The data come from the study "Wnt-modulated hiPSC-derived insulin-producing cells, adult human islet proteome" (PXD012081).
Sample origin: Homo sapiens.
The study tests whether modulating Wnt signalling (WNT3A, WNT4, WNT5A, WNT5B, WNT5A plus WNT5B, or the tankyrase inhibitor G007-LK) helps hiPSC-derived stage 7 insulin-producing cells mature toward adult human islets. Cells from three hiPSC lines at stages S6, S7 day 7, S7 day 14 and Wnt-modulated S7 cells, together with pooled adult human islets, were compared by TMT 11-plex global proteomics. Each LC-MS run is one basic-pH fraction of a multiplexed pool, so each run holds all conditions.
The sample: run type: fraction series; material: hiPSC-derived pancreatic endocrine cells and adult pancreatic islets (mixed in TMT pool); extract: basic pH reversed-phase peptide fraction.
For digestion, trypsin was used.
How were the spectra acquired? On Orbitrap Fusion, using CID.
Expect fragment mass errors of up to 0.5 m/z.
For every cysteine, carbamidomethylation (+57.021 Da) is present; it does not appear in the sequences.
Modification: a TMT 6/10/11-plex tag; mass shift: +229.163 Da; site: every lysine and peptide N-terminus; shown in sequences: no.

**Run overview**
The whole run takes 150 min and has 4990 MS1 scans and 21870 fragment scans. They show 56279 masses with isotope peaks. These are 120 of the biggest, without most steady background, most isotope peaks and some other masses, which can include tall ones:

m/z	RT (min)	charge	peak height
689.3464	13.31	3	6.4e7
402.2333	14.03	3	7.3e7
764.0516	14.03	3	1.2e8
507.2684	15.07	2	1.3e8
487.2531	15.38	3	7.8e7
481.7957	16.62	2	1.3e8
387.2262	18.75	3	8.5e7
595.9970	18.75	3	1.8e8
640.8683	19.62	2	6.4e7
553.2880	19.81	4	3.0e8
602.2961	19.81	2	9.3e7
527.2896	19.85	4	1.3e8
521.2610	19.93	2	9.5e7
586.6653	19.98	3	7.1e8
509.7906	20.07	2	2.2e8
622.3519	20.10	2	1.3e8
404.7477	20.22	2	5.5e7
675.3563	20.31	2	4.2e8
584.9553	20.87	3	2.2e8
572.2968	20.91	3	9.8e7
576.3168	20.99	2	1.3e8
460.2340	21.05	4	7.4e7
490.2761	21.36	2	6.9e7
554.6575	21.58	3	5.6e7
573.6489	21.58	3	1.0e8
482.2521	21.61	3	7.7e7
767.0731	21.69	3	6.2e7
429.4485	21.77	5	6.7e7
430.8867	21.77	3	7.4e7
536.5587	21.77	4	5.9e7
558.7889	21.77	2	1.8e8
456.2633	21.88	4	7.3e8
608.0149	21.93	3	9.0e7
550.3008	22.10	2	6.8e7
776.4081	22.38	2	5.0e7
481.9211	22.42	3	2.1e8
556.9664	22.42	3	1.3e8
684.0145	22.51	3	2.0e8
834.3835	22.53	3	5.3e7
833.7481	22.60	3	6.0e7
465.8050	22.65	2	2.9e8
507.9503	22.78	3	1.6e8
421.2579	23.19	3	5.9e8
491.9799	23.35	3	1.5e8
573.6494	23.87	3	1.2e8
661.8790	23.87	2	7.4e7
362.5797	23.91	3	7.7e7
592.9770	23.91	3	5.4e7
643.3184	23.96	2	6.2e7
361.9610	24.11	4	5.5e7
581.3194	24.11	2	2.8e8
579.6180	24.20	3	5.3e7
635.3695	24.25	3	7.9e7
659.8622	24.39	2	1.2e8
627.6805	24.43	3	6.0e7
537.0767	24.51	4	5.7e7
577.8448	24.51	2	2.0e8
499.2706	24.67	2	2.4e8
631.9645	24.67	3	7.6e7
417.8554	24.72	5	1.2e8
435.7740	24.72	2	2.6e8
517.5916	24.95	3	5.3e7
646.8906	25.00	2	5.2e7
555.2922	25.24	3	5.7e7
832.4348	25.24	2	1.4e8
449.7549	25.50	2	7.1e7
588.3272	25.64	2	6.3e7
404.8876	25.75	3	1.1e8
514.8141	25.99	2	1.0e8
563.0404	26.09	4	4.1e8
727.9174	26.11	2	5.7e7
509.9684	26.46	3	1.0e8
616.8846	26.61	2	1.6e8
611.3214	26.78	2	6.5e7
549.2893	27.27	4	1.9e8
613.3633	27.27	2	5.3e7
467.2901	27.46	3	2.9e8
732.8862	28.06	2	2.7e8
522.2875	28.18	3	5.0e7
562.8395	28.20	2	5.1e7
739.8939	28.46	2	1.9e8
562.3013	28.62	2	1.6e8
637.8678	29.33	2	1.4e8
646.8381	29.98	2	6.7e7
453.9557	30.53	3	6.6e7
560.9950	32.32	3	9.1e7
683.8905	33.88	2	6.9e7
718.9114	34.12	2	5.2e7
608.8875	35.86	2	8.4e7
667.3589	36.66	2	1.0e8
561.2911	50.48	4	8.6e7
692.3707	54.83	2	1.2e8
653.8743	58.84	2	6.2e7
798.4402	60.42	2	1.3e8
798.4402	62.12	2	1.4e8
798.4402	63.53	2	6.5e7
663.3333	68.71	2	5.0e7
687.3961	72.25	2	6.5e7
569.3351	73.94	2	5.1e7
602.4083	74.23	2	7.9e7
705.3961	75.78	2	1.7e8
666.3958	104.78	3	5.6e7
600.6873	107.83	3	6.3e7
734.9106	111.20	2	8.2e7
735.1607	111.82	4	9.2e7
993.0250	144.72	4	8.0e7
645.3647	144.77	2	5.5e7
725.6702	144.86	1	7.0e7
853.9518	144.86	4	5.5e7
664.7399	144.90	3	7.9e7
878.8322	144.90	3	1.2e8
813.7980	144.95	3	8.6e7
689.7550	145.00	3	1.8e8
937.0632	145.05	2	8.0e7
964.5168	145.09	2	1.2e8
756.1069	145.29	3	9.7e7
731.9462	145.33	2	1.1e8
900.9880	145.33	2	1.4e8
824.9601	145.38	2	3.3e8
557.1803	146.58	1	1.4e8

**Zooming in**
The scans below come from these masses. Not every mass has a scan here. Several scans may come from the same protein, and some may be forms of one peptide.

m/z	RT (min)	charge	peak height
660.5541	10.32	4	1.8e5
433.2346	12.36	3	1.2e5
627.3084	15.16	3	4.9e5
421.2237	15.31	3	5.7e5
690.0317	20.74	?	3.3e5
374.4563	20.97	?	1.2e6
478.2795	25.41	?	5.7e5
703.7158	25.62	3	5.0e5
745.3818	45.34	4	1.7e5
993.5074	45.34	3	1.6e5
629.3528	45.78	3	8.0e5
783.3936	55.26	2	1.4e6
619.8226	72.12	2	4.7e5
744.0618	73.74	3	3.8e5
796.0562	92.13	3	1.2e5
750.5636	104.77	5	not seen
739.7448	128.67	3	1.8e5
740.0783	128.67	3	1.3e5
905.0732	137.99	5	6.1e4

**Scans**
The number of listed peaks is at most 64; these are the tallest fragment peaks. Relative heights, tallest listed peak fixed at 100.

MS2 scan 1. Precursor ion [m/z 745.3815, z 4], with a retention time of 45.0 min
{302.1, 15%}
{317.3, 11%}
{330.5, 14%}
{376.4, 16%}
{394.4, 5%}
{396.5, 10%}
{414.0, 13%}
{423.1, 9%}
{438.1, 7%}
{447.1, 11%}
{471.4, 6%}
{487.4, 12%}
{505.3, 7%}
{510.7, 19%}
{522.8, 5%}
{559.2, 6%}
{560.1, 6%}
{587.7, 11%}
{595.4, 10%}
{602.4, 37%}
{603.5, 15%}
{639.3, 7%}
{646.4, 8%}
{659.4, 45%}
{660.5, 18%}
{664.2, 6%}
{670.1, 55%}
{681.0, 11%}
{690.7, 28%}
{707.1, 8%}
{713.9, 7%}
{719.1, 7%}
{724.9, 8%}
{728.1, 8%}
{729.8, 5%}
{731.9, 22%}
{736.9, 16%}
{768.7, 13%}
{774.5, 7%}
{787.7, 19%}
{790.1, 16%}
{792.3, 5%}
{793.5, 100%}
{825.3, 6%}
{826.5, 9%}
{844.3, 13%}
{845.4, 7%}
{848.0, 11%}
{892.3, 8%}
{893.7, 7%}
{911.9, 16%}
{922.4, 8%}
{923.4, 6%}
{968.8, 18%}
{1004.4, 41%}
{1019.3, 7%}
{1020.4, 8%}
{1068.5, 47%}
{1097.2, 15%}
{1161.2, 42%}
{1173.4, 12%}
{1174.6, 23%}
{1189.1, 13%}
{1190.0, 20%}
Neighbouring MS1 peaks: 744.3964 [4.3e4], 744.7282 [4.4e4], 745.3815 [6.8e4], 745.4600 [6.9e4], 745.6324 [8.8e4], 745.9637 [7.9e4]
Proposed sequence: EHVPVTPQCTLSDQNAQGQGPEK (near certain)
Protein: Tyrosine-protein phosphatase non-receptor type 13 (PTPN13, Q12923)
What each peak is: 376.4 y1, 505.3 y2, 602.4 y3, 659.4 y4, 330.5 y4++, 787.7 y5, 394.4 y5++, 844.3 y6, 595.4 b3, 396.5 b5++, 447.1 b6++, 639.3 b9++, 790.1 b12++, 911.9 b14++, 968.8 b15++, 1004.4 b16++, 1068.5 b17++, 1189.1 b20++, 826.5 y6-H2O, 922.4 y15-H2O++, 603.5 y3 M+1, 660.5 y4 M+1, 845.4 y6 M+1

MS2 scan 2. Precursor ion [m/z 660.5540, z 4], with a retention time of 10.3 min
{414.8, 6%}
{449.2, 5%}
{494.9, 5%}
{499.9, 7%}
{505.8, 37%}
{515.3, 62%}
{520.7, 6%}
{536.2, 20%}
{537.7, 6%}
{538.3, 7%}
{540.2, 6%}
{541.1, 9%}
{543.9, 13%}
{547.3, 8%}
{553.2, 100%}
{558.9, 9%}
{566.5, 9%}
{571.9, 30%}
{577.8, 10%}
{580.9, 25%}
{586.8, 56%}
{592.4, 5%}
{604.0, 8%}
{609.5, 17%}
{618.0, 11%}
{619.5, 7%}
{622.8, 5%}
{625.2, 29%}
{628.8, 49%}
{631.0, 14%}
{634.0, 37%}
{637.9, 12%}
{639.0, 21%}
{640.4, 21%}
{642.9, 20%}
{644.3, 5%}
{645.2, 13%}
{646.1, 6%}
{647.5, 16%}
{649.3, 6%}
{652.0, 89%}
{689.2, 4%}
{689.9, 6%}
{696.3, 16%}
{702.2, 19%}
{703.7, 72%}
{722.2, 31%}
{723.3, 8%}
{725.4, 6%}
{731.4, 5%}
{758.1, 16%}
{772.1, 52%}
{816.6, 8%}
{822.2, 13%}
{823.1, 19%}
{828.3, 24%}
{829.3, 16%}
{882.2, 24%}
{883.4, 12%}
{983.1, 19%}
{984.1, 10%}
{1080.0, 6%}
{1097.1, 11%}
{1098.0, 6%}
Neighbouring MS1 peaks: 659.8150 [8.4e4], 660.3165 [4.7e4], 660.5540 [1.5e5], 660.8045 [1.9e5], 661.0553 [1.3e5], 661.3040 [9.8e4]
Proposed sequence: KLQCQCEHNTCGESCNR (near certain)
Protein: Laminin subunit alpha-1 (LAMA1, P25391)
What each peak is: 449.2 y3, 536.2 y4, 722.2 y6, 882.2 y7, 983.1 y8, 618.0 y10++, 828.3 b3, 414.8 b3++, 494.9 b4++, 558.9 b5++, 639.0 b6++, 703.7 b7++, 772.1 b8++, 553.2 b9+++, 586.8 b10+++, 702.2 b13+++, 723.3 y6 M+1, 829.3 b3 M+1, 984.1 y8 M+1

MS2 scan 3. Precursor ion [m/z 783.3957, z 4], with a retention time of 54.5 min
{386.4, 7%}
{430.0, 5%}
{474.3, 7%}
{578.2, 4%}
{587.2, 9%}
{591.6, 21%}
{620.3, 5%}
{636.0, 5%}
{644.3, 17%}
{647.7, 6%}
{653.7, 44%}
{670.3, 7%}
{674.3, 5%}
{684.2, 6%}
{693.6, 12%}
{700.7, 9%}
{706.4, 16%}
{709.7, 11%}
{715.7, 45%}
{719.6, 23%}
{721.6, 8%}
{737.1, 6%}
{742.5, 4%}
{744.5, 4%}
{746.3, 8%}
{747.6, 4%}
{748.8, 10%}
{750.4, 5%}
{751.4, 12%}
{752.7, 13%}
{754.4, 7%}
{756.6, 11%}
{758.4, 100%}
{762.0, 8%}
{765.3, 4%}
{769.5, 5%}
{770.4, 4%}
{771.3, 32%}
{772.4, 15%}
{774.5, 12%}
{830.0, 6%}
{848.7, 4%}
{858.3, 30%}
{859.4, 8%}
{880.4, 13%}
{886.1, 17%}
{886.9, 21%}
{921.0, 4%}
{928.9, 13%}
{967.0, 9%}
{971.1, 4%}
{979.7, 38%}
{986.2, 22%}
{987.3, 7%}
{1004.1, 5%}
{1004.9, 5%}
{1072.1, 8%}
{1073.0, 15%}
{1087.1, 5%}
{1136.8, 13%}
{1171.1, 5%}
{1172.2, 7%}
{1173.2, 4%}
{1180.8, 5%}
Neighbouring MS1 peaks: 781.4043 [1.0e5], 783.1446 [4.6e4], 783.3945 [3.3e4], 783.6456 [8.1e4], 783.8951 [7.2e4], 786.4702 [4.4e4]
Proposed sequence: ERHPISHAIDGTNNWWQSPSIQNGR via the M+1 peak (likely) or ERHPISHAIDGTN[Deamidated]NWWQSPSIQNGR (long shot) or ERHPISHAIDGTNN[Deamidated]WWQSPSIQNGR (long shot)
The 1 Da shift has two readings: isotope or deamidation.
Protein: Laminin subunit alpha-1 (LAMA1, P25391)
What each peak is under the best match: 474.3 y4, 587.2 y5, 674.3 y6, 771.3 y7, 858.3 y8, 693.6 b10++, 886.9 b14++, 591.6 b14+++, 979.7 b15++, 653.7 b15+++, 1073.0 b16++, 715.7 b16+++, 1136.8 b17++, 758.4 b17+++, 928.9 b22+++, 967.0 b23+++, 754.4 y7-NH3, 859.4 y8 M+1

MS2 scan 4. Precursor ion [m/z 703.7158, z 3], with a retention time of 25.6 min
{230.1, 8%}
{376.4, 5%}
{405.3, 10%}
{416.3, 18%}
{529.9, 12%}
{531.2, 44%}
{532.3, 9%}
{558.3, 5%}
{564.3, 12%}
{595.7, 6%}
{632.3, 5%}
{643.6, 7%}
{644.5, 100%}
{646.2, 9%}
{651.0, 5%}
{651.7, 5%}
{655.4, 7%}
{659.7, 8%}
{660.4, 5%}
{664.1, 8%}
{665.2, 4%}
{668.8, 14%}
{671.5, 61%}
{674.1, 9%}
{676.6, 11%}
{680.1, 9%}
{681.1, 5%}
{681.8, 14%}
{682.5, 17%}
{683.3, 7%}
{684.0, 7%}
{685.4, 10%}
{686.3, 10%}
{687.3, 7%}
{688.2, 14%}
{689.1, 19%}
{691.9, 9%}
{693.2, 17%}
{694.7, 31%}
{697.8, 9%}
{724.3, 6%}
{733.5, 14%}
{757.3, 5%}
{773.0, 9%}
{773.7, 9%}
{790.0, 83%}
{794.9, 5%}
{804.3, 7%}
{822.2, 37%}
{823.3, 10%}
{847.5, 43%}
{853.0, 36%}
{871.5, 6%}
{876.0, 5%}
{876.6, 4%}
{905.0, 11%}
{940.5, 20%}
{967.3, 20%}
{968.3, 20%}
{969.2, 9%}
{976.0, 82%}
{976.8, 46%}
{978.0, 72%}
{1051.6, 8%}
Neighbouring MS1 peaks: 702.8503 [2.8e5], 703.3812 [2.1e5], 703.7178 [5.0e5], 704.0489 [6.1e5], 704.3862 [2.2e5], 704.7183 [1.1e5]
Proposed sequence: ADDLGKGGN[Deamidated]EESTK (very likely)
Protein: Superoxide dismutase [Cu-Zn] (SOD1, P00441)
What each peak is: 376.4 y1, 564.3 y3, 693.2 y4, 822.2 y5, 1051.6 y8, 733.5 y10++, 790.0 y11++, 847.5 y12++, 905.0 y13++, 416.3 b2, 531.2 b3, 529.9 b6++, 558.3 b7++, 773.7 b11++, 724.3 y10-H2O++, 644.5 b9++ or b4, 697.8 p-H2O+++, 532.3 b3 M+1, 823.3 y5 M+1

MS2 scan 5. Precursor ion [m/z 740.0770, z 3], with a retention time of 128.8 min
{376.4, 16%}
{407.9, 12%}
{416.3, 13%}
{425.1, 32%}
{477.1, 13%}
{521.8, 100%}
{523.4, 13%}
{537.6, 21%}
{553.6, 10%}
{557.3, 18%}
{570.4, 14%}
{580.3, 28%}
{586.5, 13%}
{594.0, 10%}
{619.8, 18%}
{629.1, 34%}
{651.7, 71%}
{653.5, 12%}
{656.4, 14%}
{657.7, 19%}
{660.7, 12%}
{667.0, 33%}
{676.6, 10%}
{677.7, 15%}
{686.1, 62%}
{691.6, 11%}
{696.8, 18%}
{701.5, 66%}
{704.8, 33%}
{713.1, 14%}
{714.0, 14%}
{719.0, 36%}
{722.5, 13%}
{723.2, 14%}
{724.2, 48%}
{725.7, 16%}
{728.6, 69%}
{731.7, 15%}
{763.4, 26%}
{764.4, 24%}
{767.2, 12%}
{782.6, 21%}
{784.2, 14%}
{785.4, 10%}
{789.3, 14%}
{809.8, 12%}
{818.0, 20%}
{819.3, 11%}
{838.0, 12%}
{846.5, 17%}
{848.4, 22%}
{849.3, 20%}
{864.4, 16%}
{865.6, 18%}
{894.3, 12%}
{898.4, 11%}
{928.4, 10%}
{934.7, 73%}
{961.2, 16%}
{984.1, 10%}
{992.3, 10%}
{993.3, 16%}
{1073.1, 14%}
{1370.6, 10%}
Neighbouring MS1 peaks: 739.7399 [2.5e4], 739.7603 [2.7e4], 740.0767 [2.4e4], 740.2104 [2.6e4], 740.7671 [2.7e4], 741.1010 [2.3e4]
Proposed sequence: IITVQ[Deamidated]LDENNPVEM[Oxidation]K (long shot)
Protein: Laminin subunit alpha-1 (LAMA1, P25391), if the peptide is right
What each peak is: 376.4 y1, 523.4 y2, 425.1 y5++, 660.7 y9++, 557.3 b3, 656.4 b4, 898.4 b6, 629.1 b9++, 1370.6 b10, 686.1 b10++, 784.2 b12++, 619.8 b9-H2O++, 848.4 y5 or b13++

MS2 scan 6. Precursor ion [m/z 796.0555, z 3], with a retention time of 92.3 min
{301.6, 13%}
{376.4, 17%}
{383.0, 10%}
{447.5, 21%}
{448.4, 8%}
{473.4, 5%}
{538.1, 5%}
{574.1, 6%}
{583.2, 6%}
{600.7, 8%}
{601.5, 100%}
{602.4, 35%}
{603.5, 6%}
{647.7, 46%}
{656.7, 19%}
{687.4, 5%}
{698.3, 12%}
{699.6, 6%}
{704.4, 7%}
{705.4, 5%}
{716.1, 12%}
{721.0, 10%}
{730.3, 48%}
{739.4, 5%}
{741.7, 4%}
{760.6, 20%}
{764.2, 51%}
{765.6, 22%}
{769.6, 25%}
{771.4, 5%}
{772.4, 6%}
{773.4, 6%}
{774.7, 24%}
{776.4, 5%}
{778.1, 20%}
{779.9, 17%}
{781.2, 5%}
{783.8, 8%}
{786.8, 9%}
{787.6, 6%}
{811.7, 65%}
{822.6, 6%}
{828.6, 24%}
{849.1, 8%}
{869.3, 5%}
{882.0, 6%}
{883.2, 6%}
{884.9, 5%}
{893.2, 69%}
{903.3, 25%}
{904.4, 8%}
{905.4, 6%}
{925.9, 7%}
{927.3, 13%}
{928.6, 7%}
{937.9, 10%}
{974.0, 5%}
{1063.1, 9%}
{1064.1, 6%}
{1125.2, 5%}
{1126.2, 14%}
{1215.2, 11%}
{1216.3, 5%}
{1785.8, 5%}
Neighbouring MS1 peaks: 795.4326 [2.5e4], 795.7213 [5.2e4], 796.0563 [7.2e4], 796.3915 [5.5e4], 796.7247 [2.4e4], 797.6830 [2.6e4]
Proposed sequence: SQEDTICTM[Oxidation]FYYPQK via the M+1 peak (likely) or SQ[Deamidated]EDTICTM[Oxidation]FYYPQK (long shot)
The 1 Da shift has two readings: isotope or deamidation.
Protein: Tyrosine-protein phosphatase non-receptor type 13 (PTPN13, Q12923)
What each peak is under the best match: 376.4 y1, 601.5 y3, 301.6 y3++, 764.2 y4, 383.0 y4++, 927.3 y5, 741.7 y9++, 849.1 y11++, 574.1 b3, 903.3 b6, 1063.1 b7, 656.7 b9++, 811.7 b11++, 893.2 b12++, 772.4 b5-H2O, 647.7 b9-H2O++, 721.0 b10-H2O++, 602.4 y3 M+1, 904.4 b6 M+1, 1064.1 b7 M+1

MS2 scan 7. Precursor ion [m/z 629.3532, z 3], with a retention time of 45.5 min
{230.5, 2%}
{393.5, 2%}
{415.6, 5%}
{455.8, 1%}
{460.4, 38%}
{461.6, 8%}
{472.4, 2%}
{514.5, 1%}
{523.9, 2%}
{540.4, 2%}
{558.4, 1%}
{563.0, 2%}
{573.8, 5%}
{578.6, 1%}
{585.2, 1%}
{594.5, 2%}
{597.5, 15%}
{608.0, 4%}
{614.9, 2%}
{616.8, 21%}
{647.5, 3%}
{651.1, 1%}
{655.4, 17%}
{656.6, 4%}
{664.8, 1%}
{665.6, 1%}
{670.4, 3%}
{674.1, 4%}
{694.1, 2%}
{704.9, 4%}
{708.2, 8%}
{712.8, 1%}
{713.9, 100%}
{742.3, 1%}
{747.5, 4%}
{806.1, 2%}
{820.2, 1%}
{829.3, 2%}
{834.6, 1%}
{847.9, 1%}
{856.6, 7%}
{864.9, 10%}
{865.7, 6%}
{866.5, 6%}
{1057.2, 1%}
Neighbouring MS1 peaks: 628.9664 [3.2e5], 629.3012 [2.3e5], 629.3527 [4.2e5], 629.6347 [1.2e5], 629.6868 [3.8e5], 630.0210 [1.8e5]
Proposed sequence: YFN[Deamidated]SVSEKPVTR (near certain)
Protein: Laminin subunit alpha-1 (LAMA1, P25391)
What each peak is: 472.4 y4, 415.6 y5++, 616.8 y9++, 674.1 y10++, 655.4 b3, 708.2 b8++, 806.1 b10++, 856.6 b11++, 656.6 b3 M+1

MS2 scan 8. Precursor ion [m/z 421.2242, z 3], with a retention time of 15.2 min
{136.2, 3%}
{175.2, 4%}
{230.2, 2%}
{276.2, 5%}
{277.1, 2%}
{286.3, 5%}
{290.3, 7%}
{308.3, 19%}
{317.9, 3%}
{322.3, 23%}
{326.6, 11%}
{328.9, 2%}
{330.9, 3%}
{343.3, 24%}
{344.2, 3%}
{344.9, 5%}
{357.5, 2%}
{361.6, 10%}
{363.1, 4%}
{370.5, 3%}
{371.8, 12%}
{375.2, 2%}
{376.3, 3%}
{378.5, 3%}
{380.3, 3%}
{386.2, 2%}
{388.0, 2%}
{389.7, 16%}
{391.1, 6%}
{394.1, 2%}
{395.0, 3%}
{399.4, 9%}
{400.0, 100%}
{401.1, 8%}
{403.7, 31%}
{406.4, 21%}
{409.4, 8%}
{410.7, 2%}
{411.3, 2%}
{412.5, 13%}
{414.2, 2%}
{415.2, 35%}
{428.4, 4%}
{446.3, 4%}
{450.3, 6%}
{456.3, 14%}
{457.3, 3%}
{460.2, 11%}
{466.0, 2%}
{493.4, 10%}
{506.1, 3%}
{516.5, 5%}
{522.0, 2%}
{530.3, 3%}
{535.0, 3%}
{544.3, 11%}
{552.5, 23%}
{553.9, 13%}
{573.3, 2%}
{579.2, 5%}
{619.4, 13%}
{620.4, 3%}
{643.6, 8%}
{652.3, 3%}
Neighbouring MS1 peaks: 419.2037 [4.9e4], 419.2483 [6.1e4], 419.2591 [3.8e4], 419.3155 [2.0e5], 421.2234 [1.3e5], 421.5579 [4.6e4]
Proposed sequence: M[Oxidation]EHYLPAR (very likely)
Protein: Tyrosine-protein phosphatase non-receptor type 13 (PTPN13, Q12923)
What each peak is: 175.2 y1, 343.3 y3, 456.3 y4, 619.4 y5, 322.3 b3++, 403.7 b4++, 460.2 b5++, 544.3 b7++, 415.2 p-H2O+++, 136.2 immonium Y, 457.3 y4 M+1, 620.4 y5 M+1

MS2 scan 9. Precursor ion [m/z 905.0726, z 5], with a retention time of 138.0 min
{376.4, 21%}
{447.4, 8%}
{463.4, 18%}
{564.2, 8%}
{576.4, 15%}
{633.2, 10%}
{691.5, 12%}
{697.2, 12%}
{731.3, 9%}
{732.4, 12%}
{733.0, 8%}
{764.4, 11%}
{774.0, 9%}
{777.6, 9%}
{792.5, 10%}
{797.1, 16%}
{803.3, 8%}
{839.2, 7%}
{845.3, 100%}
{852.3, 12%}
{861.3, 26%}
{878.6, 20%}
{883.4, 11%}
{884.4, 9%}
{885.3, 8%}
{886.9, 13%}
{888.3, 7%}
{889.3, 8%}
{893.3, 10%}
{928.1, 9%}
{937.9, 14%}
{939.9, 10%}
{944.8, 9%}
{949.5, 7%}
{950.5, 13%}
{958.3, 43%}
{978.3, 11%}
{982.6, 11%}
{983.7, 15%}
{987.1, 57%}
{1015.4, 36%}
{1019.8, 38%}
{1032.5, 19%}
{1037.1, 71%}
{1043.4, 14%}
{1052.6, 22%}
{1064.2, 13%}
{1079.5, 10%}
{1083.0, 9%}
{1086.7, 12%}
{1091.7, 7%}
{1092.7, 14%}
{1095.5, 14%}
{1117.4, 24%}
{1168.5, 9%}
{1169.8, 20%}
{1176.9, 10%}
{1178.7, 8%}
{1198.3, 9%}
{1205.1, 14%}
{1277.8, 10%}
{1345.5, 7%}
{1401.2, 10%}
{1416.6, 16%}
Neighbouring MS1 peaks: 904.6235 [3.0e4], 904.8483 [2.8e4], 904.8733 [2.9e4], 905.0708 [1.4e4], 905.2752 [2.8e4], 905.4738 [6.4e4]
Proposed sequence: SQSN[Deamidated]GVLATENKPLGFSFGCSSAQEAQKDTDLSK via the M+2 peak (very likely)
Protein: Lysine-specific demethylase 3B (KDM3B, Q7LBC6)
What each peak is: 376.4 y1, 463.4 y2, 576.4 y3, 691.5 y4, 792.5 y5, 633.2 y7++, 697.2 y8++, 797.1 y10++, 983.7 y14++, 777.6 y17+++, 1416.6 y22++, 944.8 y22+++, 1178.7 y26+++, 803.3 b6, 845.3 b12++, 1095.5 b17++, 1277.8 b20++, 1205.1 b28+++, 1086.7 b17-H2O++

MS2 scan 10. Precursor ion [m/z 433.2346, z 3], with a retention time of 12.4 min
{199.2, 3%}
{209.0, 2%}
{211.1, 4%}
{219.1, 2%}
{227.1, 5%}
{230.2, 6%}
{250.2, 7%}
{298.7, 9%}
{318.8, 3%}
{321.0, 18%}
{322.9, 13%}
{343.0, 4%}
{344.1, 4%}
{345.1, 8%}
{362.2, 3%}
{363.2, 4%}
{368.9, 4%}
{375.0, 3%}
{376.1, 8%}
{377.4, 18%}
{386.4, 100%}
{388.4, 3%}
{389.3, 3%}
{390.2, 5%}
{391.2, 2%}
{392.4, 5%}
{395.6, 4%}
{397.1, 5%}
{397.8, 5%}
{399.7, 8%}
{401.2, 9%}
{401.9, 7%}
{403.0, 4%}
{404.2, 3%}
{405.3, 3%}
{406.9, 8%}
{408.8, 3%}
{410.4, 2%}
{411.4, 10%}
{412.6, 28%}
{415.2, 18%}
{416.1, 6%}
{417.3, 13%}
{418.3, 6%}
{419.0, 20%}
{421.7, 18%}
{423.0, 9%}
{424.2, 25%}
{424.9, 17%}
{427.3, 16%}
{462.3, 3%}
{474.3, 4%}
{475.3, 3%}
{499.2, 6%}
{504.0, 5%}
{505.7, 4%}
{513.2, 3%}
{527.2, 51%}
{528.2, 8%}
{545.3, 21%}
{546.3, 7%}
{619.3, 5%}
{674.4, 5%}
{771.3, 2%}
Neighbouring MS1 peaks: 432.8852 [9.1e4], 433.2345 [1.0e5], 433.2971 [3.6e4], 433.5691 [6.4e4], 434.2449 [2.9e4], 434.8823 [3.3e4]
Proposed sequence: CHPEAVTVR (near certain)
Protein: Tyrosine-protein phosphatase non-receptor type 13 (PTPN13, Q12923)
What each peak is: 474.3 y4, 545.3 y5, 674.4 y6, 771.3 y7, 386.4 y7++, 390.2 b1, 527.2 b2, 412.6 b5++, 362.2 a1, 377.4 b4++ or y7-H2O++, 427.3 p-H2O+++, 528.2 b2 M+1, 546.3 y5 M+1

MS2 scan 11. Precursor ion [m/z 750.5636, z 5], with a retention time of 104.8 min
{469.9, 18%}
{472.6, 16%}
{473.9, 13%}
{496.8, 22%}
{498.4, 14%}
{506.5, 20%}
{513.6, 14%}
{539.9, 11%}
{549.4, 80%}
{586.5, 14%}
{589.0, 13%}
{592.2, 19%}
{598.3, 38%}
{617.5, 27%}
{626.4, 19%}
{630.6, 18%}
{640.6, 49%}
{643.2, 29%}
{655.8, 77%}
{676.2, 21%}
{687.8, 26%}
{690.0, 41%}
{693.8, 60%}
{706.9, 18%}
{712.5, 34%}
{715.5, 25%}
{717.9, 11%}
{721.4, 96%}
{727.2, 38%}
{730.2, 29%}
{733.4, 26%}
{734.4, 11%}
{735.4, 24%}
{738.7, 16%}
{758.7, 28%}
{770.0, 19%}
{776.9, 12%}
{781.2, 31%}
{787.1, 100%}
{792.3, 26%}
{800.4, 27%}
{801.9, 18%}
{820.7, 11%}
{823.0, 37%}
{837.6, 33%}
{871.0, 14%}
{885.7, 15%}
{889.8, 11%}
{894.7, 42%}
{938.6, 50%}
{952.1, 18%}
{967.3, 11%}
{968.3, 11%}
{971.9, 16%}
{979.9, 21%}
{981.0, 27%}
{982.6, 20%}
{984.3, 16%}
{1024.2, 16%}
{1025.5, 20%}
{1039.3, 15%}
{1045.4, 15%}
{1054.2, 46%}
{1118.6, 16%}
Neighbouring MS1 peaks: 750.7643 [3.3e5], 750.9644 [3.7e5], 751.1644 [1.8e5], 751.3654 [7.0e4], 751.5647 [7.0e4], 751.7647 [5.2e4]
Proposed sequence: GLTEGLHGFHVHEFGDNTAGCTSAGPHFNPLSR (very likely)
Protein: Superoxide dismutase [Cu-Zn] (SOD1, P00441)
What each peak is: 733.4 y6, 979.9 y19++, 800.4 b6, 1039.3 b17++, 734.4 y6 M+1

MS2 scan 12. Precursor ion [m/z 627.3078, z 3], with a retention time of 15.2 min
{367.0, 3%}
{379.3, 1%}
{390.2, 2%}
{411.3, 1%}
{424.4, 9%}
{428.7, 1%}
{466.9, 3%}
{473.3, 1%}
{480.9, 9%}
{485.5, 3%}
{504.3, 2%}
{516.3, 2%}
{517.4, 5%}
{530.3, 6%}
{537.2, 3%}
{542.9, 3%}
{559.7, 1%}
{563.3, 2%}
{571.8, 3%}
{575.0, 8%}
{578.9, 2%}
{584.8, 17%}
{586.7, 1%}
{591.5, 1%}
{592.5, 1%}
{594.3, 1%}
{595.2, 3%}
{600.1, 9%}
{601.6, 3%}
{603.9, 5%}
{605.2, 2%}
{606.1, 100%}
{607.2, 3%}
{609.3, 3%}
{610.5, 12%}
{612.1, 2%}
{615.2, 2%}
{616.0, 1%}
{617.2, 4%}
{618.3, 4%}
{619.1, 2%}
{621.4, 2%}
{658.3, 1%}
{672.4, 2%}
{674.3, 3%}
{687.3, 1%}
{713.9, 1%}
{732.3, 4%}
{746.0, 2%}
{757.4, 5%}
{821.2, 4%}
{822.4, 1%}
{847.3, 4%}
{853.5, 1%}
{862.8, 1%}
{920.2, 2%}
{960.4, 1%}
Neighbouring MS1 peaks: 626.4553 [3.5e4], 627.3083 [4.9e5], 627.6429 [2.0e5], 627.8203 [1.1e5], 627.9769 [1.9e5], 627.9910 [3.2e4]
Proposed sequence: HHIDDLVM[Oxidation]HM[Oxidation]SQR (near certain)
Protein: Laminin subunit alpha-1 (LAMA1, P25391)
What each peak is: 537.2 y4, 674.3 y5, 821.2 y6, 517.4 y8++, 757.4 y12++, 617.2 b3, 732.3 b4, 847.3 b5, 424.4 b5++, 480.9 b6++, 530.3 b7++, 603.9 b8++

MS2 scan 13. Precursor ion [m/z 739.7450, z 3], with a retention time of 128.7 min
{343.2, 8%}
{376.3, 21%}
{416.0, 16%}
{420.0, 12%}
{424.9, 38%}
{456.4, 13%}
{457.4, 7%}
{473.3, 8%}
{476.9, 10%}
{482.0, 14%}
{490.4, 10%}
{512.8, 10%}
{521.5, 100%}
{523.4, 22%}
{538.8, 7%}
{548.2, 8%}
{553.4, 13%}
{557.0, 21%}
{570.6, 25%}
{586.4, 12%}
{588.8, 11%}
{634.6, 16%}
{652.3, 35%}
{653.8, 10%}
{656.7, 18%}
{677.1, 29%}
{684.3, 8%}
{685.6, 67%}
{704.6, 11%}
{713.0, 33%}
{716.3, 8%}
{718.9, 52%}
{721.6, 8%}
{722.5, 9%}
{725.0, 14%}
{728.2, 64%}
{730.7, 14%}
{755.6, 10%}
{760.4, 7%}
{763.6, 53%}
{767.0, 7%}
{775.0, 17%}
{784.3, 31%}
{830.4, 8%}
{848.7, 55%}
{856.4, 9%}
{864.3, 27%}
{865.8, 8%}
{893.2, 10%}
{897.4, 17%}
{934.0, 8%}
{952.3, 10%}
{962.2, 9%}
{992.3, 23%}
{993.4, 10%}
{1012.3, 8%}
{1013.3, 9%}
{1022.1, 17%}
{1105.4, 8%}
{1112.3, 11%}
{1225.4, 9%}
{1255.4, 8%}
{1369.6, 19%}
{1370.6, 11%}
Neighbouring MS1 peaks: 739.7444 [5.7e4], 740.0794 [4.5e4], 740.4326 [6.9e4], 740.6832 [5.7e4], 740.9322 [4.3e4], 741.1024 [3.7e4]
Proposed sequence: IITVQLDENNPVEM[Oxidation]K (near certain)
Protein: Laminin subunit alpha-1 (LAMA1, P25391)
What each peak is: 376.3 y1, 523.4 y2, 652.3 y3, 424.9 y5++, 482.0 y6++, 538.8 y7++, 343.2 b1, 456.4 b2, 784.3 b5, 1369.6 b10, 685.6 b10++, 830.4 y5-H2O, 725.0 b11-H2O++, 1370.6 b10 M+1

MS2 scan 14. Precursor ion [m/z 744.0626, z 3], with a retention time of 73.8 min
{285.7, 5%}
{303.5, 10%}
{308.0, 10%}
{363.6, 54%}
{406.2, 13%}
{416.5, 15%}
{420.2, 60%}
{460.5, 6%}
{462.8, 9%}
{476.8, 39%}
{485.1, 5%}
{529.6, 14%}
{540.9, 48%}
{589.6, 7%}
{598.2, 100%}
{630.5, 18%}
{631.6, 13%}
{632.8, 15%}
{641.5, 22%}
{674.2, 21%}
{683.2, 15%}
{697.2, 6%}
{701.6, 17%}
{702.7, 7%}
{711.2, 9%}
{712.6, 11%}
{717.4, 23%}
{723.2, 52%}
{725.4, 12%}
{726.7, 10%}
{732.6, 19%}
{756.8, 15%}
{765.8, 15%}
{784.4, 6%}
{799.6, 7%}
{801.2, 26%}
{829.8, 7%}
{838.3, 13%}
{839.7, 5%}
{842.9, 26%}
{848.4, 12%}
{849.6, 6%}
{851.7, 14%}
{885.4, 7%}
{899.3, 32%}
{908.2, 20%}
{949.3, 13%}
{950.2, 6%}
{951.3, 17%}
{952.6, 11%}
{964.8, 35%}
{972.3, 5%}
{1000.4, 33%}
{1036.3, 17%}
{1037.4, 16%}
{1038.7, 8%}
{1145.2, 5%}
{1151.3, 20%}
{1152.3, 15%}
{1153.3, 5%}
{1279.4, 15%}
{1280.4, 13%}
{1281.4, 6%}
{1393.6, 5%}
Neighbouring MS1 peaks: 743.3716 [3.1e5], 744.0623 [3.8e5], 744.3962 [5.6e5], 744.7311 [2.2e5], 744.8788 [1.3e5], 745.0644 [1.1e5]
Proposed sequence: ETHQLLQDSTM[Oxidation]ATLLAGR (near certain)
Protein: Laminin subunit alpha-1 (LAMA1, P25391)
What each peak is: 848.4 y8, 949.3 y9, 1036.3 y10, 1151.3 y11, 1279.4 y12, 725.4 b4, 363.6 b4++, 838.3 b5, 420.2 b5++, 951.3 b6, 476.8 b6++, 598.2 b8++, 641.5 b9++, 765.8 b11++, 801.2 b12++, 851.7 b13++, 908.2 b14++, 964.8 b15++, 1000.4 b16++, 899.3 b14-H2O++ or b14-NH3++, 849.6 y8 M+1, 950.2 y9 M+1, 1152.3 y11 M+1, 1280.4 y12 M+1

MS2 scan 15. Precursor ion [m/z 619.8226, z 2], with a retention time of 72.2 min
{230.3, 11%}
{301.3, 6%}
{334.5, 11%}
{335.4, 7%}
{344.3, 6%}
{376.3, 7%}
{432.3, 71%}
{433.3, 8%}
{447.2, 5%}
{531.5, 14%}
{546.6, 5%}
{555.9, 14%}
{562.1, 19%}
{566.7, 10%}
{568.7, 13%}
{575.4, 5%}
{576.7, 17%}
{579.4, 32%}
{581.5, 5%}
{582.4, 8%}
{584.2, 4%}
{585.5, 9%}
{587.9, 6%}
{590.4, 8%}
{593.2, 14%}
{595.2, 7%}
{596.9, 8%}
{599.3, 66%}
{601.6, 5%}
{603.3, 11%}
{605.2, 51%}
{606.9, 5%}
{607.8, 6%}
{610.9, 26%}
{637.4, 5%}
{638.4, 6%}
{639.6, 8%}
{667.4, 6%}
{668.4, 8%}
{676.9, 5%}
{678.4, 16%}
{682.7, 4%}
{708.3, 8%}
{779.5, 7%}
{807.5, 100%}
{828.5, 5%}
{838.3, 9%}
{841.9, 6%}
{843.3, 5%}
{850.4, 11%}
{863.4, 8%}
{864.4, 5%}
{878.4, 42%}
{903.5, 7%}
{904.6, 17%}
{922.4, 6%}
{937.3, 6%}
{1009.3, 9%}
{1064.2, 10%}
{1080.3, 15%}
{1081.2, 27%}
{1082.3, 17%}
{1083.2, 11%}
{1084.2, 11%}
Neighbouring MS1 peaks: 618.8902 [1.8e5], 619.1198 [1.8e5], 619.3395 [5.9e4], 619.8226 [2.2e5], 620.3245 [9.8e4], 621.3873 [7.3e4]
Proposed sequence: SDVFEAWR (near certain)
Protein: Alpha-N-acetylglucosaminidase (NAGLU, P54802)
What each peak is: 708.3 y5, 807.5 y6, 531.5 b3, 678.4 b4, 878.4 b6, 344.3 y2-NH3, 779.5 a5, 432.3 y3 or b2, 610.9 p-H2O++

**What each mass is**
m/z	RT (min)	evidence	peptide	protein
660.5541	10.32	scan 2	KLQCQCEHNTCGESCNR	LAMA1
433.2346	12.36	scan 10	CHPEAVTVR	PTPN13
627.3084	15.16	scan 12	HHIDDLVM[Oxidation]HM[Oxidation]SQR	LAMA1
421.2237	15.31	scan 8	M[Oxidation]EHYLPAR	PTPN13
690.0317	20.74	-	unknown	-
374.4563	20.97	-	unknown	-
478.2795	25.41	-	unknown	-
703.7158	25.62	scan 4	ADDLGKGGN[Deamidated]EESTK	SOD1
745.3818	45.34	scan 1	EHVPVTPQCTLSDQNAQGQGPEK	PTPN13
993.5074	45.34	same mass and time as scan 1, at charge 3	EHVPVTPQCTLSDQNAQGQGPEK	PTPN13
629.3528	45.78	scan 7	YFN[Deamidated]SVSEKPVTR	LAMA1
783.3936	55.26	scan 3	ERHPISHAIDGTNNWWQSPSIQNGR via the M+1 peak (uncertain)	LAMA1
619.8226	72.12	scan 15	SDVFEAWR	NAGLU
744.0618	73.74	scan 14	ETHQLLQDSTM[Oxidation]ATLLAGR	LAMA1
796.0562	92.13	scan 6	SQEDTICTM[Oxidation]FYYPQK via the M+1 peak (uncertain)	PTPN13
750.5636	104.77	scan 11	GLTEGLHGFHVHEFGDNTAGCTSAGPHFNPLSR	SOD1
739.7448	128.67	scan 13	IITVQLDENNPVEM[Oxidation]K	LAMA1
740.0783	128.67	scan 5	IITVQ[Deamidated]LDENNPVEM[Oxidation]K (only a guess)	LAMA1, if the peptide is right
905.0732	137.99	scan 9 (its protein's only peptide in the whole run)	SQSN[Deamidated]GVLATENKPLGFSFGCSSAQEAQKDTDLSK via the M+2 peak	KDM3B (rests on one peptide)

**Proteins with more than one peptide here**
- Scans 1, 6, 8 and 10: 4 peptides of Tyrosine-protein phosphatase non-receptor type 13 (PTPN13, Q12923). These scans cover residues 324-332, 726-733, 1459-1481 and 1699-1713 of its 2485 residues.
- Scans 2, 3, 7, 12, 13 and 14: 6 peptides of Laminin subunit alpha-1 (LAMA1, P25391). These scans cover residues 78-102, 287-303, 1296-1307, 1850-1862, 2052-2069 and 2594-2608 of its 3075 residues. Scan 5 may belong here too.
- Scans 4 and 11: 2 peptides of Superoxide dismutase [Cu-Zn] (SOD1, P00441). These scans cover residues 38-70 and 124-137 of its 154 residues.